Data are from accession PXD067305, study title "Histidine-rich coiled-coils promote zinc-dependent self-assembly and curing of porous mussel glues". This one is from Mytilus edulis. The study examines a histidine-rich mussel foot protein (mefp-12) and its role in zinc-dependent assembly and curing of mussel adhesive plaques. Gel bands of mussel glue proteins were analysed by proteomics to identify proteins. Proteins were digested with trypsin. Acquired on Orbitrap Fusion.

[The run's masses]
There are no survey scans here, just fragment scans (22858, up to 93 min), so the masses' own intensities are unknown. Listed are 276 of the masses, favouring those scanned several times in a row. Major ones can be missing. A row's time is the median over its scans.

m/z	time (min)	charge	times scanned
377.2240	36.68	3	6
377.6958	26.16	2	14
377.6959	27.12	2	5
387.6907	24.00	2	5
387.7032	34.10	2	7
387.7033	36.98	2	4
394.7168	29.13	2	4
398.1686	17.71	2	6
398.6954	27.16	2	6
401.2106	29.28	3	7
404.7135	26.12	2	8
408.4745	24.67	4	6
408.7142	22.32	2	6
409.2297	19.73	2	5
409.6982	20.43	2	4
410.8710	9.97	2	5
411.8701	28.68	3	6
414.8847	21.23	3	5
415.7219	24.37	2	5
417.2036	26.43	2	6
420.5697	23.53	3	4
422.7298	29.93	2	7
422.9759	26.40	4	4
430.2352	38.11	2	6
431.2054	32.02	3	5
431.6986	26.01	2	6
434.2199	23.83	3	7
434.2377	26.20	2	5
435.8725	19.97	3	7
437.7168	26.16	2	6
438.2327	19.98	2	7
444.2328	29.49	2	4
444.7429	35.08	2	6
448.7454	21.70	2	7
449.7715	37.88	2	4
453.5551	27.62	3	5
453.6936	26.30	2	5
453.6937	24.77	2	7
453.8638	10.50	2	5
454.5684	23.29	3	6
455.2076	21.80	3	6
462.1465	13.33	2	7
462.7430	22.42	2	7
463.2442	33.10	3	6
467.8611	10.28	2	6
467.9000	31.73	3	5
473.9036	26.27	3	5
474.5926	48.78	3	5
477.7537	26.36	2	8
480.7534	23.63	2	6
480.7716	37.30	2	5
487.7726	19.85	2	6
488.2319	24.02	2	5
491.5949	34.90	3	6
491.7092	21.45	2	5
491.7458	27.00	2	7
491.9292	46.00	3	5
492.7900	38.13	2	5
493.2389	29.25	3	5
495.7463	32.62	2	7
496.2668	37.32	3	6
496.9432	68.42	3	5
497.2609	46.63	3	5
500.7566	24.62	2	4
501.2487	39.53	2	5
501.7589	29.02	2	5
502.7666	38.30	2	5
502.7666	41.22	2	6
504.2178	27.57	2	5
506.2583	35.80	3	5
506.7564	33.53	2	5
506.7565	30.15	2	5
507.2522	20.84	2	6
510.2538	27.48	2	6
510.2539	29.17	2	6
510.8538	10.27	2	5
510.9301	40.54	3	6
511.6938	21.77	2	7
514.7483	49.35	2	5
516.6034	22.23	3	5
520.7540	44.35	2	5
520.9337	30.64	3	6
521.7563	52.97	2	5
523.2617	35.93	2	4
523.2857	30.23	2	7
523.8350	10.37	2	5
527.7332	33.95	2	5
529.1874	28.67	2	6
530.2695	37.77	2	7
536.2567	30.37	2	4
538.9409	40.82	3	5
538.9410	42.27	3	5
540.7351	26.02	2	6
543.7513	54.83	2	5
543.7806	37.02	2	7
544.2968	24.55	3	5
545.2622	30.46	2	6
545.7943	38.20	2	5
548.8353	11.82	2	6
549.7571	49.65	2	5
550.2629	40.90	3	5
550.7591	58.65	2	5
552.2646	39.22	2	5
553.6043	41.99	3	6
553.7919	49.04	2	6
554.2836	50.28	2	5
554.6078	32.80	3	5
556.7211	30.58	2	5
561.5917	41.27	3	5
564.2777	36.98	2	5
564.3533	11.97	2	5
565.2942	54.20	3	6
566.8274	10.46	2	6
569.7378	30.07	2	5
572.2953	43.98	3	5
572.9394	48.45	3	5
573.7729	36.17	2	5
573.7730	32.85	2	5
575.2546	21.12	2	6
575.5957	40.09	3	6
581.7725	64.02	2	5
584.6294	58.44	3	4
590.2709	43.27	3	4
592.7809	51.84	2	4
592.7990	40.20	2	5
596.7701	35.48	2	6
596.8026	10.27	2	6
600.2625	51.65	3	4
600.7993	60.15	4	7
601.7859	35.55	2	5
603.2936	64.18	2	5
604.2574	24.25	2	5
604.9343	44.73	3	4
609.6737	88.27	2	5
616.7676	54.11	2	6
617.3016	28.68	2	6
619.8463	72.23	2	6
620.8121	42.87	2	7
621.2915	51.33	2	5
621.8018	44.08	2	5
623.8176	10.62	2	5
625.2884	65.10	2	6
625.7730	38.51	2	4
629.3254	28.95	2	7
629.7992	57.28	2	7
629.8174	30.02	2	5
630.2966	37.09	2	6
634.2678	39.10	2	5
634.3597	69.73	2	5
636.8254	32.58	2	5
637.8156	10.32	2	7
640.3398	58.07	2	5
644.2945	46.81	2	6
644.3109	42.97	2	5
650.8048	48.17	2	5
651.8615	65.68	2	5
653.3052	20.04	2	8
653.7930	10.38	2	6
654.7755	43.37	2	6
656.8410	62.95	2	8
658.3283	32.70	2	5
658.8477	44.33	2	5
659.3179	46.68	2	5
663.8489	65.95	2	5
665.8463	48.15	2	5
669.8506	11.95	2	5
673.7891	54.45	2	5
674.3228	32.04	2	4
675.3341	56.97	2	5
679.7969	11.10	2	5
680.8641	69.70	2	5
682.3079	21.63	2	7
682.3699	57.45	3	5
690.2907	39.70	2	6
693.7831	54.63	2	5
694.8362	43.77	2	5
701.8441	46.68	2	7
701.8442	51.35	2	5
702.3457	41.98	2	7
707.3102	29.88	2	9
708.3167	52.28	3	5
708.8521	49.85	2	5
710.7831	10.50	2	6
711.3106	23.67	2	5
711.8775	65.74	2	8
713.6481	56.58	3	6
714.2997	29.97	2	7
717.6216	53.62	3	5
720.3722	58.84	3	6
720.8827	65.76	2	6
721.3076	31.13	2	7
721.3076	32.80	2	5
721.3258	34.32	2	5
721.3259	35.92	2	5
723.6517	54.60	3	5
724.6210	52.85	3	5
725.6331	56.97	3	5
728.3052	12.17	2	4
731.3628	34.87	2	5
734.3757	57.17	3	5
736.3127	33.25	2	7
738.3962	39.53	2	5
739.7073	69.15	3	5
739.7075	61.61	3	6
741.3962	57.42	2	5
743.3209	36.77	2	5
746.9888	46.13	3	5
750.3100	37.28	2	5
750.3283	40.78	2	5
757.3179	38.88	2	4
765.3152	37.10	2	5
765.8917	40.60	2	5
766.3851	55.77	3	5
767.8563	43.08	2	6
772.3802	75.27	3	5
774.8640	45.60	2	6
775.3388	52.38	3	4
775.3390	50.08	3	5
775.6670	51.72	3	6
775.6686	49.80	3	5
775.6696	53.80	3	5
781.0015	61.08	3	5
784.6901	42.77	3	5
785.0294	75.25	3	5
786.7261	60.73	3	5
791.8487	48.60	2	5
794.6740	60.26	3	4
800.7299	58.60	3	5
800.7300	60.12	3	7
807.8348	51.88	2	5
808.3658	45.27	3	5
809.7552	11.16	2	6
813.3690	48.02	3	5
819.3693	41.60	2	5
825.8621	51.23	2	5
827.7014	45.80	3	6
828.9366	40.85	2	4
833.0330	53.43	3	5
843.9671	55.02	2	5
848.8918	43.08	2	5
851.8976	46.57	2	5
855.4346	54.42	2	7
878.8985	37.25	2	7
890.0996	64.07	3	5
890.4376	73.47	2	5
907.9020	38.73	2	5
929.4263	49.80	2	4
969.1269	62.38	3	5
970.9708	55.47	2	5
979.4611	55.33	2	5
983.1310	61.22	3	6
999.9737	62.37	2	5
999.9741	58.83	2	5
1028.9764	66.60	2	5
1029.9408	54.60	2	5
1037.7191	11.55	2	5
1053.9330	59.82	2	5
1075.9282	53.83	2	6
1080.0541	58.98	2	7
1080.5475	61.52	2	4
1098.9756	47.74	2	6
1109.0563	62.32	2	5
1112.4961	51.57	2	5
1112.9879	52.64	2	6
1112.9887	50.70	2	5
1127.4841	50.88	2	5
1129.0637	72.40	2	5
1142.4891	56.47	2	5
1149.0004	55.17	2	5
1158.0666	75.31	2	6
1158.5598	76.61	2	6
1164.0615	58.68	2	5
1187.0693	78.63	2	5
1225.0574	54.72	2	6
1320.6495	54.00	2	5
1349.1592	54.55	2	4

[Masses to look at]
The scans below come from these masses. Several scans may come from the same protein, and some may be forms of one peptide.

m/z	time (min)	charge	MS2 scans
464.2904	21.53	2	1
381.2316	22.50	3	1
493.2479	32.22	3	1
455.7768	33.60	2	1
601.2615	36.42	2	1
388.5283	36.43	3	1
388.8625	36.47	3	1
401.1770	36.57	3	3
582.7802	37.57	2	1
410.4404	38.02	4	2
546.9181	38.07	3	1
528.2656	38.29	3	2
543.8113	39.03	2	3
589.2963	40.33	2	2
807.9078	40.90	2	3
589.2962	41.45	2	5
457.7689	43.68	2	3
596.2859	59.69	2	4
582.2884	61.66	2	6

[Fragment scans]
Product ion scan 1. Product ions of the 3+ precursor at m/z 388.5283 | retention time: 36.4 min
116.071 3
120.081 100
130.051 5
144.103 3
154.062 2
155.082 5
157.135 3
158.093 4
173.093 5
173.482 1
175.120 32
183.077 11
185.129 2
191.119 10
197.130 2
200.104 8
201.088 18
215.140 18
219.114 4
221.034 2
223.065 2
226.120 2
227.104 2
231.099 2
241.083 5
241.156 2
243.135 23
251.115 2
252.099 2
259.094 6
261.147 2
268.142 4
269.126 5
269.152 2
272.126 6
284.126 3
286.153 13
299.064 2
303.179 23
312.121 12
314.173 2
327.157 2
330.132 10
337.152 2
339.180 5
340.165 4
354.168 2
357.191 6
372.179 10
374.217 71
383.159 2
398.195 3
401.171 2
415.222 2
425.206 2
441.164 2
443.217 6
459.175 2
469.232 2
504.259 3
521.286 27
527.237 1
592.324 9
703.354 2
Annotation: 120.081 (imm. F), 158.093 (y1-NH3), 173.093 (internal EA-CO), 175.120 (y1), 183.077 (internal EA-H2O), 191.119 (internal AF-CO), 200.104 (internal AQ), 201.088 (internal EA), 215.140 (a2), 219.114 (internal AF), 231.099 (internal EE-CO), 241.083 (internal EE-H2O), 243.135 (b2), 259.094 (internal EE), 261.147 (y4++), 272.126 (internal AEA), 286.153 (y2-NH3), 303.179 (y2), 312.121 (internal EEA-H2O), 330.132 (internal EEA), 354.168 (b3-H2O), 357.191 (y3-NH3), 372.179 (b3), 374.217 (y3), 401.171 (internal EAEA), 415.222 (a4), 425.206 (b4-H2O), 443.217 (b4), 459.175 (internal EEAE), 504.259 (y4-NH3), 521.286 (y4), 592.324 (y5), 703.354 (y6-H2O)
Candidate: LEEAEAFAQR
Confidence: 99%
Protein: Paramyosin (MEDL_24660, A0A8S3RM96)

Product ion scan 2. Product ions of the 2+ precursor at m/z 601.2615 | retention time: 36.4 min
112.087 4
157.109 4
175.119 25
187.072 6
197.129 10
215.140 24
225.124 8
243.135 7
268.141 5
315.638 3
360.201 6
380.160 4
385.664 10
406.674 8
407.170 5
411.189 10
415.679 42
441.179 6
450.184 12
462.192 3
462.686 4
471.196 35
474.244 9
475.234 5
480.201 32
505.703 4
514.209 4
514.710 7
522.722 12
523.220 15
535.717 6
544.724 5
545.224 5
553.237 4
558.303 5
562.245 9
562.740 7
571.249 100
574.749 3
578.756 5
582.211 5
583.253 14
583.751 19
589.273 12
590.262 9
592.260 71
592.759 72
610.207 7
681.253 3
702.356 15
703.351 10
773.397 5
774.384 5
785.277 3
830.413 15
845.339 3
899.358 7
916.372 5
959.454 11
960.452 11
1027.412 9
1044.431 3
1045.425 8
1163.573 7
Annotation: no ion series assigned
Candidate: no reliable match

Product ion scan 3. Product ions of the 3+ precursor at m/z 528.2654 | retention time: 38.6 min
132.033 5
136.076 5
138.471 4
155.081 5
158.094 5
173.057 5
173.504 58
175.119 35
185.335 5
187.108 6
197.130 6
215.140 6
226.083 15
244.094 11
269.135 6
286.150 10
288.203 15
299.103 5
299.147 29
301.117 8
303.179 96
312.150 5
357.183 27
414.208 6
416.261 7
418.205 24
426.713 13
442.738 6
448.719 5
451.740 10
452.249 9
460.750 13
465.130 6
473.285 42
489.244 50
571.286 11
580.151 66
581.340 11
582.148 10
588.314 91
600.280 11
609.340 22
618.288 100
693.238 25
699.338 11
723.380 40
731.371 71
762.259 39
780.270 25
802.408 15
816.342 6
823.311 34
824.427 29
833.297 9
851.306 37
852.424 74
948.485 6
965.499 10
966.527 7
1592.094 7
Annotation: 158.094 (y1-NH3), 175.119 (y1), 226.083 (internal EN-H2O), 244.094 (internal EN), 286.150 (y2-NH3), 303.179 (y2), 357.183 (y6-H2O++), 418.205 (y3), 426.713 (b7++), 489.244 (y4), 581.340 (a5), 600.280 (y5-H2O), 609.340 (b5), 618.288 (y5), 723.380 (b6), 731.371 (y6), 824.427 (a7), 852.424 (b7), 948.485 (b8-NH3)
Candidate: IRD(-18.01)LENELEADQR
Confidence: 60%
Competing matches: IRDLE(-18.01)NELEADQR, probability 25%
Localization is not certain.
Protein: Paramyosin (MEDL_24660, A0A8S3RM96)

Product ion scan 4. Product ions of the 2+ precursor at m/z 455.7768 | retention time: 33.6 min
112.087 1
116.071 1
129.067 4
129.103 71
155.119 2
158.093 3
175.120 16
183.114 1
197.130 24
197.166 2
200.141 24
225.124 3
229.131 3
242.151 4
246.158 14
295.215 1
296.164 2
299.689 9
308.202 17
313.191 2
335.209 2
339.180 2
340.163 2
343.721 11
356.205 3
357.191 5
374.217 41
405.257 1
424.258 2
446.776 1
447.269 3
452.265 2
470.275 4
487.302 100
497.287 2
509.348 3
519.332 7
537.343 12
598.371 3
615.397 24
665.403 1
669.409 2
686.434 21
Annotation: 112.087 (imm. R-NH3), 158.093 (y1-NH3), 175.120 (y1), 197.130 (a2), 200.141 (internal AK), 225.124 (b2), 229.131 (y2-NH3), 242.151 (internal LQ), 246.158 (y2), 296.164 (b3), 299.689 (y5-NH3++), 308.202 (y5++), 313.191 (internal LQA), 335.209 (y6-NH3++), 343.721 (y6++), 356.205 (y3-H2O), 357.191 (y3-NH3), 374.217 (y3), 424.258 (b4), 446.776 (parent-H2O++), 447.269 (parent-NH3++), 470.275 (y4-NH3), 487.302 (y4), 509.348 (a5), 519.332 (b5-H2O), 537.343 (b5), 598.371 (y5-NH3), 615.397 (y5), 665.403 (b6), 669.409 (y6-NH3), 686.434 (y6)
Candidate: (-17.03)-QIAKLQAR
Confidence: 99%
Protein: Paramyosin (MEDL_24660, A0A8S3RM96)

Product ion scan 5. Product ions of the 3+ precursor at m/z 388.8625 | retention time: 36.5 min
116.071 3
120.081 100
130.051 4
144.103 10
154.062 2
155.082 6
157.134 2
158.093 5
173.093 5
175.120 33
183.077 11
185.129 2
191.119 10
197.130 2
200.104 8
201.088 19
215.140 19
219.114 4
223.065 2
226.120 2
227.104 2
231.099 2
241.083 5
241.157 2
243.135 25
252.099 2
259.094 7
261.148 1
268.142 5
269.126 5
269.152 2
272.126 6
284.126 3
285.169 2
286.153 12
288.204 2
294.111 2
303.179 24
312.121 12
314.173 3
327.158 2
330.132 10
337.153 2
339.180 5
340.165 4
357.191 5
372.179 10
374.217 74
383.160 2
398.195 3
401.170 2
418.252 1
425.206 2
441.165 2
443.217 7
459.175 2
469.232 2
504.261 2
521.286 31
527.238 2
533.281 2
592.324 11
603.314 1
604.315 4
Annotation: 120.081 (imm. F), 158.093 (y1-NH3), 173.093 (internal EA-CO), 175.120 (y1), 183.077 (internal EA-H2O), 191.119 (internal AF-CO), 200.104 (internal AQ), 201.088 (internal EA), 215.140 (a2), 219.114 (internal AF), 231.099 (internal EE-CO), 241.083 (internal EE-H2O), 243.135 (b2), 259.094 (internal EE), 261.148 (y4++), 272.126 (internal AEA), 285.169 (y2-H2O), 286.153 (y2-NH3), 303.179 (y2), 312.121 (internal EEA-H2O), 330.132 (internal EEA), 357.191 (y3-NH3), 372.179 (b3), 374.217 (y3), 401.170 (internal EAEA), 425.206 (b4-H2O), 443.217 (b4), 459.175 (internal EEAE), 504.261 (y4-NH3), 521.286 (y4), 592.324 (y5)
Candidate: LEEAEAFAQR selected as M+1
Confidence: 99%
Protein: Paramyosin (MEDL_24660, A0A8S3RM96)

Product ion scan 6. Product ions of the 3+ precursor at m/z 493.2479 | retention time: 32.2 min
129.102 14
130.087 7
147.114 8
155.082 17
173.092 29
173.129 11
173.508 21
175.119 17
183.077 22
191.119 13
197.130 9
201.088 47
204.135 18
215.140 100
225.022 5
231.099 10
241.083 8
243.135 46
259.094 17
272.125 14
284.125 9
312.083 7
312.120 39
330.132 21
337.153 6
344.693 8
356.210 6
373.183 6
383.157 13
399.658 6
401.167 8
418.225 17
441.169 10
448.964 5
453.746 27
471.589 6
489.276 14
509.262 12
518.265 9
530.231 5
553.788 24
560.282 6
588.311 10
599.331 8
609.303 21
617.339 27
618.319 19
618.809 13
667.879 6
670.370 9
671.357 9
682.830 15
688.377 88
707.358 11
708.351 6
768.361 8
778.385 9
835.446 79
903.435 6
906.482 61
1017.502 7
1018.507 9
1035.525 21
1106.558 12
Against scan 1, the neutral mass is about 314.16 Da heavier. The peaks in common include that scan's b2. Moved by the same mass, divided by the ion's charge: that scan's y1 to 489.276 (y4 here), y2 to 617.339 (y5 here), y3 to 688.377 (y6 here), y4 to 835.446 (y7 here), y4++ to 418.225 (y7++ here).
Annotation: 129.102 (y1-H2O), 130.087 (y1-NH3), 147.114 (y1), 173.092 (internal EA-CO), 183.077 (internal EA-H2O), 201.088 (internal EA), 204.135 (y2), 215.140 (a2), 231.099 (internal EE-CO), 241.083 (internal EE-H2O), 243.135 (b2), 259.094 (internal EE), 272.125 (internal AEA), 312.120 (internal EEA-H2O), 330.132 (internal EEA), 344.693 (y6++), 401.167 (internal EAEA), 418.225 (y7++), 453.746 (y8++), 489.276 (y4), 509.262 (y9-H2O++), 518.265 (y9++), 553.788 (y10++), 599.331 (y5-H2O), 609.303 (y11-H2O++), 617.339 (y5), 670.370 (y6-H2O), 671.357 (y6-NH3), 682.830 (y12++), 688.377 (y6), 835.446 (y7), 906.482 (y8), 1018.507 (y9-NH3), 1035.525 (y9), 1106.558 (y10)
Candidate: LEEAEAFAQREGK
Confidence: 99%
Protein: Paramyosin (MEDL_24660, A0A8S3RM96)

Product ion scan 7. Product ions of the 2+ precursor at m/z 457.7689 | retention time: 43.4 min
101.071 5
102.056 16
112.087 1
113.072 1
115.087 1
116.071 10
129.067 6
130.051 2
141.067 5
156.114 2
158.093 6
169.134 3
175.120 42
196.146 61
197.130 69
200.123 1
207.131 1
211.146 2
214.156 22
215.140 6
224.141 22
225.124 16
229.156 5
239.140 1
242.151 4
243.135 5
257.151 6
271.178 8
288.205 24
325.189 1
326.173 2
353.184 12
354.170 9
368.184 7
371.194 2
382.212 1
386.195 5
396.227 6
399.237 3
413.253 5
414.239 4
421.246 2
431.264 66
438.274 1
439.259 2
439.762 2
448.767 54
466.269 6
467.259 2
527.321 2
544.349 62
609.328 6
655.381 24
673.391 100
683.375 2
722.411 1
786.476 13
Annotation: 101.071 (a1), 102.056 (imm. E), 112.087 (imm. R-NH3), 158.093 (y1-NH3), 175.120 (y1), 214.156 (a2), 215.140 (internal LE-CO), 224.141 (b2-H2O), 225.124 (b2-NH3), 229.156 (internal IE(+14.02)-CO), 239.140 (internal IE(+14.02)-H2O), 242.151 (b2), 243.135 (internal LE), 257.151 (internal IE(+14.02)), 271.178 (y2-NH3), 288.205 (y2), 353.184 (b3-H2O), 354.170 (b3-NH3), 368.184 (internal EIE(+14.02)-H2O), 371.194 (b3), 386.195 (internal EIE(+14.02)), 413.253 (y3-H2O), 414.239 (y3-NH3), 431.264 (y3), 448.767 (parent-H2O++), 466.269 (b4-H2O), 527.321 (y4-NH3), 544.349 (y4), 609.328 (b5-H2O), 655.381 (y5-H2O), 673.391 (y5), 722.411 (b6-H2O), 786.476 (y6)
Candidate: QLEIE(+14.02)IR
Confidence: 90%
Protein: Paramyosin (MEDL_24660, A0A8S3RM96)

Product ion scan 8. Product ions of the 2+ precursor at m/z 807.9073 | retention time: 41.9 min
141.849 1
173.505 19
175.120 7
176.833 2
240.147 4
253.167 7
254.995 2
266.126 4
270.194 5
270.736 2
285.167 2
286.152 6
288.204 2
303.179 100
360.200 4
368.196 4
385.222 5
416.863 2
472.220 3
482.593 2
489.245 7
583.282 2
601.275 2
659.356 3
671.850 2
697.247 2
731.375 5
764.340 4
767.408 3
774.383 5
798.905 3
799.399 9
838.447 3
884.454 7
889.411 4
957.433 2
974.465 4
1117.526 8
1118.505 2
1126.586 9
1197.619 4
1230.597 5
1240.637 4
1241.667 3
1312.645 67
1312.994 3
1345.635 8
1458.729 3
Annotation: 175.120 (y1), 253.167 (b2-NH3), 270.194 (b2), 285.167 (y2-H2O), 286.152 (y2-NH3), 303.179 (y2), 368.196 (b3-NH3), 385.222 (b3), 472.220 (y4-NH3), 489.245 (y4), 731.375 (y6), 798.905 (parent-H2O++), 799.399 (parent-NH3++), 884.454 (b7), 957.433 (y8-NH3), 974.465 (y8), 1117.526 (y9), 1126.586 (b9), 1197.619 (b10), 1230.597 (y10), 1312.645 (b11), 1345.635 (y11)
Candidate: IRDLE(+14.02)NELEADQR
Confidence: 90%
Protein: Paramyosin (MEDL_24660, A0A8S3RM96)

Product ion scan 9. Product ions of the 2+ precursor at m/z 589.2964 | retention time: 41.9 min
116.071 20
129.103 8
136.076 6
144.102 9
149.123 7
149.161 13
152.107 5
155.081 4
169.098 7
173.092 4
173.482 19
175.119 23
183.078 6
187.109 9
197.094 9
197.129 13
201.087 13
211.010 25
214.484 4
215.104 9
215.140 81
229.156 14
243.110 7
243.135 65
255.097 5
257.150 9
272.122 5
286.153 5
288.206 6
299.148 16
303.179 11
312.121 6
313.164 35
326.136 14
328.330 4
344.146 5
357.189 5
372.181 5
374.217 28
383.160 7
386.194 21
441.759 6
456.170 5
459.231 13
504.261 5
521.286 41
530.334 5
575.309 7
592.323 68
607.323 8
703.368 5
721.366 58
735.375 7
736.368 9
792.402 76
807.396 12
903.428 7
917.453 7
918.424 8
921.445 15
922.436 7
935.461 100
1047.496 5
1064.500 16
Relative to scan 1, the neutral mass is about 14.02 Da heavier. Recurring here: that scan's b2, y1, y2, y3, y4 and y5. Shifted by that mass: scan 1's b3 to 386.194.
Annotation: 173.092 (internal AE-CO), 175.119 (y1), 183.078 (internal AE-H2O), 187.109 (internal E(+14.02)A-CO), 197.094 (internal E(+14.02)A-H2O), 201.087 (internal AE), 215.104 (internal E(+14.02)A), 215.140 (a2), 243.135 (b2), 286.153 (y2-NH3), 303.179 (y2), 326.136 (internal EE(+14.02)A-H2O), 344.146 (internal EE(+14.02)A), 357.189 (y3-NH3), 374.217 (y3), 386.194 (b3), 459.231 (y8-H2O++), 504.261 (y4-NH3), 521.286 (y4), 592.323 (y5), 721.366 (y6), 792.402 (y7), 917.453 (y8-H2O), 935.461 (y8), 1064.500 (y9)
Candidate: LEE(+14.02)AEAFAQR
Confidence: 90%
Protein: Paramyosin (MEDL_24660, A0A8S3RM96)

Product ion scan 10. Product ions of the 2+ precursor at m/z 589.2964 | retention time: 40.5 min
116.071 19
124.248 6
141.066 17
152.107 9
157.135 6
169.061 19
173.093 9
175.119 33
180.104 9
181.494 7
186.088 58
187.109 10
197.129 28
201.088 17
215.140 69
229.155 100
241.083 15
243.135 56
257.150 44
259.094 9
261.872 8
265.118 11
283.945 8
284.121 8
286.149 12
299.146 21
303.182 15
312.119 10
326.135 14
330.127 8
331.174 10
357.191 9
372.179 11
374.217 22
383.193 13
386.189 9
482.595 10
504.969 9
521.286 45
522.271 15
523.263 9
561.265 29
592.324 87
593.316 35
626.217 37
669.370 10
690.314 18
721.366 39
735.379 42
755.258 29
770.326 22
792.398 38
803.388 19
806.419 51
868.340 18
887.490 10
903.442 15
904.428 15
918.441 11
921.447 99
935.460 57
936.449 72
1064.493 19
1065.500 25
Annotation: 175.119 (y1), 229.155 (a2), 257.150 (b2), 286.149 (y2-NH3), 303.182 (y2), 357.191 (y3-NH3), 374.217 (y3), 386.189 (b3), 521.286 (y4), 592.324 (y5), 721.366 (y6), 792.398 (y7), 903.442 (y8-H2O), 904.428 (y8-NH3), 921.447 (y8), 1064.493 (y9)
Candidate: LE(+14.02)EAEAFAQR
Confidence: 40%
Competing matches: LEEAE(+14.02)AFAQR, probability 35%; LEE(+14.02)AEAFAQR, probability 10%
Localization is not certain.
Protein: Paramyosin (MEDL_24660, A0A8S3RM96)

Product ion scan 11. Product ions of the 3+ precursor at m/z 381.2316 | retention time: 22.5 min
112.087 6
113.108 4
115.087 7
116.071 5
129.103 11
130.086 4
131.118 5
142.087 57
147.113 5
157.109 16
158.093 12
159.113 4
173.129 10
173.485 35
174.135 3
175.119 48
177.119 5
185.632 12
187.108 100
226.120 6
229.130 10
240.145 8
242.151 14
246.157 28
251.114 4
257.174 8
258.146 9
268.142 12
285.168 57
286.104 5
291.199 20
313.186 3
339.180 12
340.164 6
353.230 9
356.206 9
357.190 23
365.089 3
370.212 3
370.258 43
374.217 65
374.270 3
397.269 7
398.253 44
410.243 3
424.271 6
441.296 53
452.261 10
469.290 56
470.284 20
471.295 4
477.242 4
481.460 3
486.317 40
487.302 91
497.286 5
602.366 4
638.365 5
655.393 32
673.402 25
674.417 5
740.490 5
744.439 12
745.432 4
Compared with scan 4, this peptide measures about 231.13 Da heavier. Recurring here: scan 4's y1, y2, y3 and y4. Moved by the same mass: scan 4's b4 to 655.393 (b5 here).
Annotation: 112.087 (imm. R-NH3), 157.109 (y1-H2O), 158.093 (y1-NH3), 175.119 (y1), 229.130 (y2-NH3), 242.151 (internal QI), 246.157 (y2), 257.174 (a2), 258.146 (internal AK(+58.01)), 268.142 (b2-NH3), 285.168 (b2), 313.186 (internal QIA), 356.206 (y3-H2O), 357.190 (y3-NH3), 370.258 (a3), 374.217 (y3), 398.253 (b3), 441.296 (a4), 452.261 (b4-NH3), 469.290 (b4), 487.302 (y4), 638.365 (b5-NH3), 655.393 (b5), 673.402 (y5), 744.439 (y6)
Candidate: RQIAK(+58.01)LQAR
Confidence: 75%
Protein: Paramyosin (MEDL_24660, A0A8S3RM96), if the peptide is right

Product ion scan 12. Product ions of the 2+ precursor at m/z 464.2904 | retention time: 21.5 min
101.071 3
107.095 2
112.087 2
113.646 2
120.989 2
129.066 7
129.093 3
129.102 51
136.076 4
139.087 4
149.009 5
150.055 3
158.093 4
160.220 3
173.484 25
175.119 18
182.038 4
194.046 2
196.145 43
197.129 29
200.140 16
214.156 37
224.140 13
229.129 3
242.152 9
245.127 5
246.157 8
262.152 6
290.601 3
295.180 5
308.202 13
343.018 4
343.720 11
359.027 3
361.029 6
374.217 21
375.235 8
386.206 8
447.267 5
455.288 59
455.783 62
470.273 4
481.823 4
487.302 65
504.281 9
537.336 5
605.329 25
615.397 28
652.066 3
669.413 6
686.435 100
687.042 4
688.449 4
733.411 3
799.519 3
Relative to scan 4, this peptide measures about 17.03 Da heavier. The peaks in common include that scan's y1, y2, y3, y4, y5, y5++, y6 and y6++. Shifted by that mass: that scan's b2 to 242.152.
Annotation: 101.071 (a1), 112.087 (imm. R-NH3), 158.093 (y1-NH3), 175.119 (y1), 200.140 (internal AK), 214.156 (a2), 224.140 (b2-H2O), 229.129 (y2-NH3), 242.152 (b2), 246.157 (y2), 295.180 (b3-H2O), 308.202 (y5++), 343.720 (y6++), 374.217 (y3), 455.288 (parent-H2O++), 455.783 (parent-NH3++), 470.273 (y4-NH3), 487.302 (y4), 537.336 (b5-NH3), 615.397 (y5), 669.413 (y6-NH3), 686.435 (y6), 799.519 (y7)
Candidate: QIAKLQAR
Confidence: 99%
Protein: Paramyosin (MEDL_24660, A0A8S3RM96)

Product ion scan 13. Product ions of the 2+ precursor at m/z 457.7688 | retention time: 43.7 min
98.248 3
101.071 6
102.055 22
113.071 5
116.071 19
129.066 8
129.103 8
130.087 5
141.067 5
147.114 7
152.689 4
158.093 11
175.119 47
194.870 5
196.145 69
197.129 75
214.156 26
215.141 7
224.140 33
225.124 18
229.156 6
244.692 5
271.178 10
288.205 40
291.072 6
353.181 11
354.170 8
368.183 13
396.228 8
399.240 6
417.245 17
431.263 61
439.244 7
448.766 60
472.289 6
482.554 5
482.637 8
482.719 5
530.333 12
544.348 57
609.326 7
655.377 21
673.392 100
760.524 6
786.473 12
Same precursor as scan 7 and at about the same time. The peaks in common include scan 7's y1, y2, y3, y4, y5 and y6.
Annotation: 101.071 (a1), 102.055 (imm. E), 158.093 (y1-NH3), 175.119 (y1), 214.156 (a2), 224.140 (b2-H2O), 225.124 (b2-NH3), 271.178 (y2-NH3), 288.205 (y2), 353.181 (b3-H2O), 354.170 (b3-NH3), 431.263 (y3), 448.766 (parent-H2O++), 544.348 (y4), 609.326 (b5-H2O), 655.377 (y5-H2O), 673.392 (y5), 786.473 (y6)
Candidate: QLEIE(+14.02)IR
Confidence: 50%
Competing matches: QLE(+14.02)IEIR, probability 35%
Localization is not certain.
Protein: Paramyosin (MEDL_24660, A0A8S3RM96)

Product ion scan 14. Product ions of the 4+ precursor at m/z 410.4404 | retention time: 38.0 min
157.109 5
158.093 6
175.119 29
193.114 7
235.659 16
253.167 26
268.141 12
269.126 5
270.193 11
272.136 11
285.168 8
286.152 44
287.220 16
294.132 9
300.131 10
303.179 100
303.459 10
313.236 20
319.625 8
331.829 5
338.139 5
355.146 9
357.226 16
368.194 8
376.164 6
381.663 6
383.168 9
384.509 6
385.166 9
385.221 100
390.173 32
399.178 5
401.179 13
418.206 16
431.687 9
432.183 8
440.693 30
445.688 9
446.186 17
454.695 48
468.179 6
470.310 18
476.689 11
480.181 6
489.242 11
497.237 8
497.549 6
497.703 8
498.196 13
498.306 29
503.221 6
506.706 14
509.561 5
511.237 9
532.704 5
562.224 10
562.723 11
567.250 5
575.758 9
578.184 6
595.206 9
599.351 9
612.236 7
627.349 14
Compared with scan 8, this peptide measures about 23.93 Da heavier. Shared peaks include that scan's b2, b3, y1, y2 and y4.
Annotation: 157.109 (y1-H2O), 158.093 (y1-NH3), 175.119 (y1), 193.114 (b3++), 253.167 (b2-NH3), 270.193 (b2), 272.136 (internal RD), 285.168 (y2-H2O), 286.152 (y2-NH3), 303.179 (y2), 357.226 (a3), 368.194 (b3-NH3), 385.221 (b3), 401.179 (y3-NH3), 418.206 (y3), 445.688 (b7-H2O++), 454.695 (b7++), 470.310 (a4), 489.242 (y4), 497.703 (y8-H2O++), 498.196 (y8-NH3++), 498.306 (b4), 506.706 (y8++), 511.237 (b8++), 562.224 (y9-H2O++), 562.723 (y9-H2O++ 13C), 567.250 (b9-NH3++), 575.758 (b9++), 599.351 (a5), 627.349 (b5)
Candidate: IRDLENELEADQR with a calcium ion in place of two protons (+37.947 Da) (unlocalised)
Confidence: 90%
Protein: Paramyosin (MEDL_24660, A0A8S3RM96)

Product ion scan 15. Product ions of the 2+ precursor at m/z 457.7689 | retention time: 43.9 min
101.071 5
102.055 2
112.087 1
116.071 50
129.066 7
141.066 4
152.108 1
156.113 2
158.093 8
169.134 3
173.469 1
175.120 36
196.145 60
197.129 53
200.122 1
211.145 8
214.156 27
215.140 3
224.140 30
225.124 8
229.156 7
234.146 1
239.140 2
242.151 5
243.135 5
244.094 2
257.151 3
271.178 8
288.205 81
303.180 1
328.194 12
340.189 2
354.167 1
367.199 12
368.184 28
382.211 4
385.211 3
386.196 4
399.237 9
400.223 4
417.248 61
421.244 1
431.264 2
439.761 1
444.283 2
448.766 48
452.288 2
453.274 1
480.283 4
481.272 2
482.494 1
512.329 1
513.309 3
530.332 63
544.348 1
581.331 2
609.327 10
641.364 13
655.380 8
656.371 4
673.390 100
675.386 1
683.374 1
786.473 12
Same precursor as scan 7 and at about the same time. A modification may sit on another residue here, which would move the fragments between the two sites. Recurring here: that scan's b2, y1, y2, y5 and y6.
Annotation: 101.071 (a1), 102.055 (imm. E), 112.087 (imm. R-NH3), 158.093 (y1-NH3), 175.120 (y1), 214.156 (a2), 215.140 (internal IE-CO), 224.140 (b2-H2O), 225.124 (b2-NH3), 229.156 (internal LE(+14.02)-CO), 239.140 (internal LE(+14.02)-H2O), 242.151 (b2), 243.135 (internal IE), 257.151 (internal LE(+14.02)), 271.178 (y2-NH3), 288.205 (y2), 328.194 (y5-H2O++), 367.199 (b3-H2O), 368.184 (b3-NH3), 385.211 (b3), 386.196 (internal E(+14.02)IE), 399.237 (y3-H2O), 400.223 (y3-NH3), 417.248 (y3), 448.766 (parent-H2O++), 480.283 (b4-H2O), 481.272 (b4-NH3), 513.309 (y4-NH3), 530.332 (y4), 609.327 (b5-H2O), 655.380 (y5-H2O), 656.371 (y5-NH3), 673.390 (y5), 786.473 (y6)
Candidate: QLE(+14.02)IEIR
Confidence: 90%
Protein: Paramyosin (MEDL_24660, A0A8S3RM96)

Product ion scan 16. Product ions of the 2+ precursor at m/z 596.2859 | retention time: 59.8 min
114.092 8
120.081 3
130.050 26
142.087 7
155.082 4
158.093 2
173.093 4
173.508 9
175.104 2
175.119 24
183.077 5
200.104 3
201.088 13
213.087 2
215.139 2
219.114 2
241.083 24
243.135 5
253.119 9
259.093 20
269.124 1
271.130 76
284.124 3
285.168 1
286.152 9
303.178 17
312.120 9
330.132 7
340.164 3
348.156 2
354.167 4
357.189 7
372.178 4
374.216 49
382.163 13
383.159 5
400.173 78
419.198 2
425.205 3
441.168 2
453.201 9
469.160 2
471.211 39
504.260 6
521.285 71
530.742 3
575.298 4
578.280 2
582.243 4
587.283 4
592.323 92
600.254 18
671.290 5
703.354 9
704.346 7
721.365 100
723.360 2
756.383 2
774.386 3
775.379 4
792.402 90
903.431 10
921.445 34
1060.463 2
Against scan 1, this peptide measures about 27.99 Da heavier. The peaks in common include scan 1's y1, y2, y3, y4 and y5. Moved by the same mass: that scan's b2 to 271.130, b3 to 400.173, b4 to 471.211.
Annotation: 114.092 (a1), 120.081 (imm. F), 142.087 (b1), 158.093 (y1-NH3), 173.093 (internal EA-CO), 175.119 (y1), 183.077 (internal EA-H2O), 200.104 (internal AQ), 201.088 (internal EA), 219.114 (internal AF), 241.083 (internal EE-H2O), 243.135 (a2), 253.119 (b2-H2O), 259.093 (internal EE), 271.130 (b2), 285.168 (y2-H2O), 286.152 (y2-NH3), 303.178 (y2), 312.120 (internal EEA-H2O), 330.132 (internal EEA), 348.156 (internal EAF), 357.189 (y3-NH3), 372.178 (a3), 374.216 (y3), 382.163 (b3-H2O), 400.173 (b3), 453.201 (b4-H2O), 471.211 (b4), 504.260 (y4-NH3), 521.285 (y4), 575.298 (y5-NH3), 582.243 (b5-H2O), 587.283 (parent-H2O++), 592.323 (y5), 600.254 (b5), 671.290 (b6), 703.354 (y6-H2O), 721.365 (y6), 774.386 (y7-H2O), 775.379 (y7-NH3), 792.402 (y7), 903.431 (y8-H2O), 921.445 (y8)
Candidate: (+27.99)-LEEAEAFAQR
Confidence: 90%
Protein: Paramyosin (MEDL_24660, A0A8S3RM96)

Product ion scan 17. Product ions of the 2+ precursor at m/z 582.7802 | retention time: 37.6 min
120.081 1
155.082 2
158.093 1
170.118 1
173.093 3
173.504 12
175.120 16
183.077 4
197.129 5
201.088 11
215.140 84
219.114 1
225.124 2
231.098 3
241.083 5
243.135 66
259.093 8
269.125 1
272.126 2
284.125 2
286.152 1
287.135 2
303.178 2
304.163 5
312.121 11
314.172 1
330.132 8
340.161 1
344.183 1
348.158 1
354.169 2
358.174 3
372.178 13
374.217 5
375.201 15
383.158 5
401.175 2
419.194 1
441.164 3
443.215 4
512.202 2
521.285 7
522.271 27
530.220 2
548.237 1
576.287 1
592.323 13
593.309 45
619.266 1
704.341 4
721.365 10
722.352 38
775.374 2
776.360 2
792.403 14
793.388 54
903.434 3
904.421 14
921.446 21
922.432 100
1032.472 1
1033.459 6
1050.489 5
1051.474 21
Relative to scan 1, the neutral mass is about 0.98 Da heavier. Recurring here: scan 1's b2, b3, b4 and y1. Moved by the same mass: that scan's y2 to 304.163, y3 to 375.201, y4 to 522.271, y5 to 593.309.
Annotation: 120.081 (imm. F), 158.093 (y1-NH3), 173.093 (internal EA-CO), 175.120 (y1), 183.077 (internal EA-H2O), 201.088 (internal EA), 215.140 (a2), 219.114 (internal AF), 225.124 (b2-H2O), 231.098 (internal EE-CO), 241.083 (internal EE-H2O), 243.135 (b2), 259.093 (internal EE), 272.126 (internal AEA), 286.152 (y2-H2O), 287.135 (y2-NH3), 304.163 (y2), 312.121 (internal EEA-H2O), 330.132 (internal EEA), 344.183 (a3), 348.158 (internal EAF), 354.169 (b3-H2O), 358.174 (y3-NH3), 372.178 (b3), 375.201 (y3), 419.194 (internal AEAF), 443.215 (b4), 522.271 (y4), 576.287 (y5-NH3), 593.309 (y5), 704.341 (y6-H2O), 722.352 (y6), 775.374 (y7-H2O), 776.360 (y7-NH3), 793.388 (y7), 904.421 (y8-H2O), 922.432 (y8), 1033.459 (y9-H2O), 1051.474 (y9)
Candidate: LEEAEAFAQ(+0.98)R
Confidence: 98%
Protein: Paramyosin (MEDL_24660, A0A8S3RM96)

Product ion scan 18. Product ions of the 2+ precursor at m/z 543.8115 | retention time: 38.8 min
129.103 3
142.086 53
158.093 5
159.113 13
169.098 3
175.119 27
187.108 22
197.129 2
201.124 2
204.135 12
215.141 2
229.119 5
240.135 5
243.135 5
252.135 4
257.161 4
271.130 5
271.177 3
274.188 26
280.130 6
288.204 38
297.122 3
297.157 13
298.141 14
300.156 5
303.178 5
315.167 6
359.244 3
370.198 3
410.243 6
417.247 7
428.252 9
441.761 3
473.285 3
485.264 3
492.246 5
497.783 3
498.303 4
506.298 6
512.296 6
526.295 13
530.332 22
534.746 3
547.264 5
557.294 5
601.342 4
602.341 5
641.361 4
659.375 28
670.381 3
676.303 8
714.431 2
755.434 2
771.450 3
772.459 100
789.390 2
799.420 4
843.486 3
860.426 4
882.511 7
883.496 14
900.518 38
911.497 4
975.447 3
Against scan 15, the neutral mass is about 172.09 Da heavier. The peaks in common include that scan's y1, y2, y3 and y4. Shifted by that mass: scan 15's b3 to 557.294 (b4 here).
Annotation: 158.093 (y1-NH3), 159.113 (a1), 175.119 (y1), 215.141 (internal LE-CO), 243.135 (internal LE), 271.177 (y2-NH3), 288.204 (y2), 297.157 (b2-H2O), 298.141 (b2-NH3), 315.167 (b2), 410.243 (b3-H2O), 417.247 (y3), 428.252 (b3), 441.761 (y7-H2O++), 485.264 (internal LEIE), 530.332 (y4), 557.294 (b4), 641.361 (y5-H2O), 659.375 (y5), 670.381 (b5), 755.434 (y6-NH3), 772.459 (y6), 799.420 (b6), 882.511 (y7-H2O), 883.496 (y7-NH3), 900.518 (y7)
Candidate: K(+58.01)QLEIEIR
Confidence: 75%
Protein: Paramyosin (MEDL_24660, A0A8S3RM96), if the peptide is right

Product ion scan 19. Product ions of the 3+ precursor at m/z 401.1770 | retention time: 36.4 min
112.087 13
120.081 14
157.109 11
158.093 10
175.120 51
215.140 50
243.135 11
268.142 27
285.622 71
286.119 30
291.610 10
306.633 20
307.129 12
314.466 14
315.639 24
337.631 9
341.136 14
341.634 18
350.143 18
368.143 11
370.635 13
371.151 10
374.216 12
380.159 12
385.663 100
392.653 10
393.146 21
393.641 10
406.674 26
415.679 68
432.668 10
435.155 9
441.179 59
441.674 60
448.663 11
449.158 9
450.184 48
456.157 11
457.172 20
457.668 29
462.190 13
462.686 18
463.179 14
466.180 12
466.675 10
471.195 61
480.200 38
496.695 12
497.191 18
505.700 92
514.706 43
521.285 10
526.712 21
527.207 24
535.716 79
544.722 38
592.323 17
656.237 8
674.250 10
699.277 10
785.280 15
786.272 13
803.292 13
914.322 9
Relative to scan 1, the neutral mass is about 37.95 Da heavier. Shared peaks include that scan's b2, y1, y3, y4 and y5.
Annotation: 112.087 (imm. R-NH3), 120.081 (imm. F), 157.109 (y1-H2O), 158.093 (y1-NH3), 175.120 (y1), 215.140 (a2), 243.135 (b2), 371.151 (y6-H2O++), 374.216 (y3), 380.159 (y6++), 406.674 (y7-H2O++), 415.679 (y7++), 471.195 (y8-H2O++), 480.200 (y8++), 521.285 (y4), 535.716 (y9-H2O++), 544.722 (y9++), 592.323 (y5)
Candidate: LEEAEAFAQR with a calcium ion in place of two protons (+37.947 Da); the site is not settled
Confidence: 90%
Protein: Paramyosin (MEDL_24660, A0A8S3RM96)

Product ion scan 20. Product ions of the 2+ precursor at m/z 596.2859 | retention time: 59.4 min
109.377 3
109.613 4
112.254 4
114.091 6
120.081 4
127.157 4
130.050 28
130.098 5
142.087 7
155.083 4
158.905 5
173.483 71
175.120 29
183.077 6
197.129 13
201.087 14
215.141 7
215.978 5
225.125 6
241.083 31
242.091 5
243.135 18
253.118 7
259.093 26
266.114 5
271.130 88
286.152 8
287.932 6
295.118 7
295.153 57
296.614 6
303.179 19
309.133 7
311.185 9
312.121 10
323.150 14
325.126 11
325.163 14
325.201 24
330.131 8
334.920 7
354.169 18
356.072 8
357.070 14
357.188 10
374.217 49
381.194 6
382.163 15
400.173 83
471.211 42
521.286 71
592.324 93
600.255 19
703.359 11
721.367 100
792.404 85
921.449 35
Same precursor as scan 16 and at about the same time. Recurring here: that scan's y1, y2, y3, y4, y5, y6, y7 and y8.
Annotation: 114.091 (a1), 120.081 (imm. F), 142.087 (b1), 175.120 (y1), 183.077 (internal EA-H2O), 201.087 (internal EA), 241.083 (internal EE-H2O), 243.135 (a2), 253.118 (b2-H2O), 259.093 (internal EE), 271.130 (b2), 286.152 (y2-NH3), 303.179 (y2), 312.121 (internal EEA-H2O), 330.131 (internal EEA), 357.188 (y3-NH3), 374.217 (y3), 382.163 (b3-H2O), 400.173 (b3), 471.211 (b4), 521.286 (y4), 592.324 (y5), 600.255 (b5), 703.359 (y6-H2O), 721.367 (y6), 792.404 (y7), 921.449 (y8)
Candidate: (+27.99)-LEEAEAFAQR
Confidence: 90%
Protein: Paramyosin (MEDL_24660, A0A8S3RM96)

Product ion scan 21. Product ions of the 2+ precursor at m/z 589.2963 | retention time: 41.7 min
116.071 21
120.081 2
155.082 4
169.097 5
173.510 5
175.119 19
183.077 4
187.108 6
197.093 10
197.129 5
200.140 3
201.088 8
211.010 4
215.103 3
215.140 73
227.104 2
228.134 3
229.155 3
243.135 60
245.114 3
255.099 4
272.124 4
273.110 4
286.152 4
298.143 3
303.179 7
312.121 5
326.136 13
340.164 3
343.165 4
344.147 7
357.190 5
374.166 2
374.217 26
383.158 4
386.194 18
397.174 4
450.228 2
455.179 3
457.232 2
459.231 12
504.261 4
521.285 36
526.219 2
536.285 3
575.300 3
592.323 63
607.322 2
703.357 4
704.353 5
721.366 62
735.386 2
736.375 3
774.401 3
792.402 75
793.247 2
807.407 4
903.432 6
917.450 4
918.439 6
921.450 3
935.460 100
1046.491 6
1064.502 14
The same precursor as scan 9 and at about the same time. Shared peaks include that scan's y2, y3, y4, y5, y6, y7, y8 and y9.
Annotation: 120.081 (imm. F), 175.119 (y1), 183.077 (internal AE-H2O), 187.108 (internal E(+14.02)A-CO), 197.093 (internal E(+14.02)A-H2O), 201.088 (internal AE), 215.103 (internal E(+14.02)A), 215.140 (a2), 243.135 (b2), 245.114 (internal EE(+14.02)-CO), 255.099 (internal EE(+14.02)-H2O), 272.124 (internal AEA), 273.110 (internal EE(+14.02)), 286.152 (y2-NH3), 303.179 (y2), 326.136 (internal EE(+14.02)A-H2O), 344.147 (internal EE(+14.02)A), 357.190 (y3-NH3), 374.217 (y3), 386.194 (b3), 457.232 (b4), 459.231 (y8-H2O++), 504.261 (y4-NH3), 521.285 (y4), 575.300 (y5-NH3), 592.323 (y5), 703.357 (y6-H2O), 721.366 (y6), 792.402 (y7), 917.450 (y8-H2O), 918.439 (y8-NH3), 935.460 (y8), 1046.491 (y9-H2O), 1064.502 (y9)
Candidate: LEE(+14.02)AEAFAQR
Confidence: 90%
Protein: Paramyosin (MEDL_24660, A0A8S3RM96)

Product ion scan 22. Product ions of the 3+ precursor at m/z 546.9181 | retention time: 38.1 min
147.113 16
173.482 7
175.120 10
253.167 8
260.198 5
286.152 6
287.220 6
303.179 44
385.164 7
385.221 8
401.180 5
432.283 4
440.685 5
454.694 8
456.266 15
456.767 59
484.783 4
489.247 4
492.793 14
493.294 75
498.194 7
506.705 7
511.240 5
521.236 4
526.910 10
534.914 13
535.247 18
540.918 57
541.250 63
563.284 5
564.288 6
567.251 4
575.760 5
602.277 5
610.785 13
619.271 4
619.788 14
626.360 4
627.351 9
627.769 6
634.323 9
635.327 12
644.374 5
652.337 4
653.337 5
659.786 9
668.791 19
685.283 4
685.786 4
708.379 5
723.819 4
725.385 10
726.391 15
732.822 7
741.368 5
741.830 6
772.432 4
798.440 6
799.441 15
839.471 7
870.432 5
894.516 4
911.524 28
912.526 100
The same neutral mass as scan 14, at another charge and at about the same time. Recurring here: that scan's b5, b7++, b8++, b9++, y1, y2, y4 and y8++.
Annotation: 175.120 (y1), 253.167 (b2-NH3), 286.152 (y2-NH3), 303.179 (y2), 385.221 (b3), 401.180 (y3-NH3), 454.694 (b7++), 489.247 (y4), 498.194 (y8-NH3++), 506.705 (y8++), 511.240 (b8++), 540.918 (parent-H2O+++), 541.250 (parent-NH3+++), 567.251 (b9-NH3++), 575.760 (b9++), 602.277 (b10-H2O++), 627.351 (b5), 627.769 (y10++), 659.786 (b11-H2O++), 668.791 (b11++), 685.283 (y11++), 685.786 (y11++ 13C), 723.819 (b12-H2O++), 732.822 (b12++)
Candidate: IRDLENELEADQR plus a calcium ion in place of two protons (+37.947 Da), site not determined
Confidence: 90%
Protein: Paramyosin (MEDL_24660, A0A8S3RM96)

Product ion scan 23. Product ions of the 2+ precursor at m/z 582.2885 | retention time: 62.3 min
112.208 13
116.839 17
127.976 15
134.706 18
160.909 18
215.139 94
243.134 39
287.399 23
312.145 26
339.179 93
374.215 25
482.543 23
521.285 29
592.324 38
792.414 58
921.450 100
Same neutral mass as scan 1, in a different charge state, but 26 min later. Recurring here: scan 1's b2, y3, y4 and y5.
Annotation: 215.139 (a2), 243.134 (b2), 374.215 (y3), 521.285 (y4), 592.324 (y5), 792.414 (y7), 921.450 (y8)
Candidate: LEEAEAFAQR
Confidence: 99%
Protein: Paramyosin (MEDL_24660, A0A8S3RM96)

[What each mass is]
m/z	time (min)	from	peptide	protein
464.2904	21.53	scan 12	QIAKLQAR	Paramyosin (A0A8S3RM96)
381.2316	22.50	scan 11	RQIAK(+58.01)LQAR (uncertain)	Paramyosin (A0A8S3RM96), if the peptide is right
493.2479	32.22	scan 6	LEEAEAFAQREGK	Paramyosin (A0A8S3RM96)
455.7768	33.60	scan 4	(-17.03)-QIAKLQAR	Paramyosin (A0A8S3RM96)
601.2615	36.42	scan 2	no label	-
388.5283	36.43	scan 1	LEEAEAFAQR	Paramyosin (A0A8S3RM96)
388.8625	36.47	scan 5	LEEAEAFAQR selected as M+1	Paramyosin (A0A8S3RM96)
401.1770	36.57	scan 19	LEEAEAFAQR and a calcium ion in place of two protons (+37.947 Da), position not fixed by the fragments	Paramyosin (A0A8S3RM96)
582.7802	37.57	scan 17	LEEAEAFAQ(+0.98)R	Paramyosin (A0A8S3RM96)
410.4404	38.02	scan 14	IRDLENELEADQR, carrying a calcium ion in place of two protons (+37.947 Da) at an undetermined site	Paramyosin (A0A8S3RM96)
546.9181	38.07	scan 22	IRDLENELEADQR plus a calcium ion in place of two protons (+37.947 Da), site not determined	Paramyosin (A0A8S3RM96)
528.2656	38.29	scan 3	IRD(-18.01)LENELEADQR (site uncertain)	Paramyosin (A0A8S3RM96)
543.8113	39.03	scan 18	K(+58.01)QLEIEIR (uncertain)	Paramyosin (A0A8S3RM96), if the peptide is right
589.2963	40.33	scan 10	LE(+14.02)EAEAFAQR (site uncertain)	Paramyosin (A0A8S3RM96)
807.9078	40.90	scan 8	IRDLE(+14.02)NELEADQR	Paramyosin (A0A8S3RM96)
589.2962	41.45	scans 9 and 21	LEE(+14.02)AEAFAQR	Paramyosin (A0A8S3RM96)
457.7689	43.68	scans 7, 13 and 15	QLE(+14.02)IEIR	Paramyosin (A0A8S3RM96)
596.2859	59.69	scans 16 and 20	(+27.99)-LEEAEAFAQR	Paramyosin (A0A8S3RM96)
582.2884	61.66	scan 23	LEEAEAFAQR	Paramyosin (A0A8S3RM96)

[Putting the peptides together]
- Scans 1, 3, 4, 5, 6, 7, 8, 9, 10, 12, 13, 14, 15, 16, 17, 19, 20, 21, 22 and 23: 5 peptides of Paramyosin (MEDL_24660, A0A8S3RM96). These scans cover residues 712-718, 724-736 and 738-758 of its 869 residues. Scans 11 and 18 may belong here too.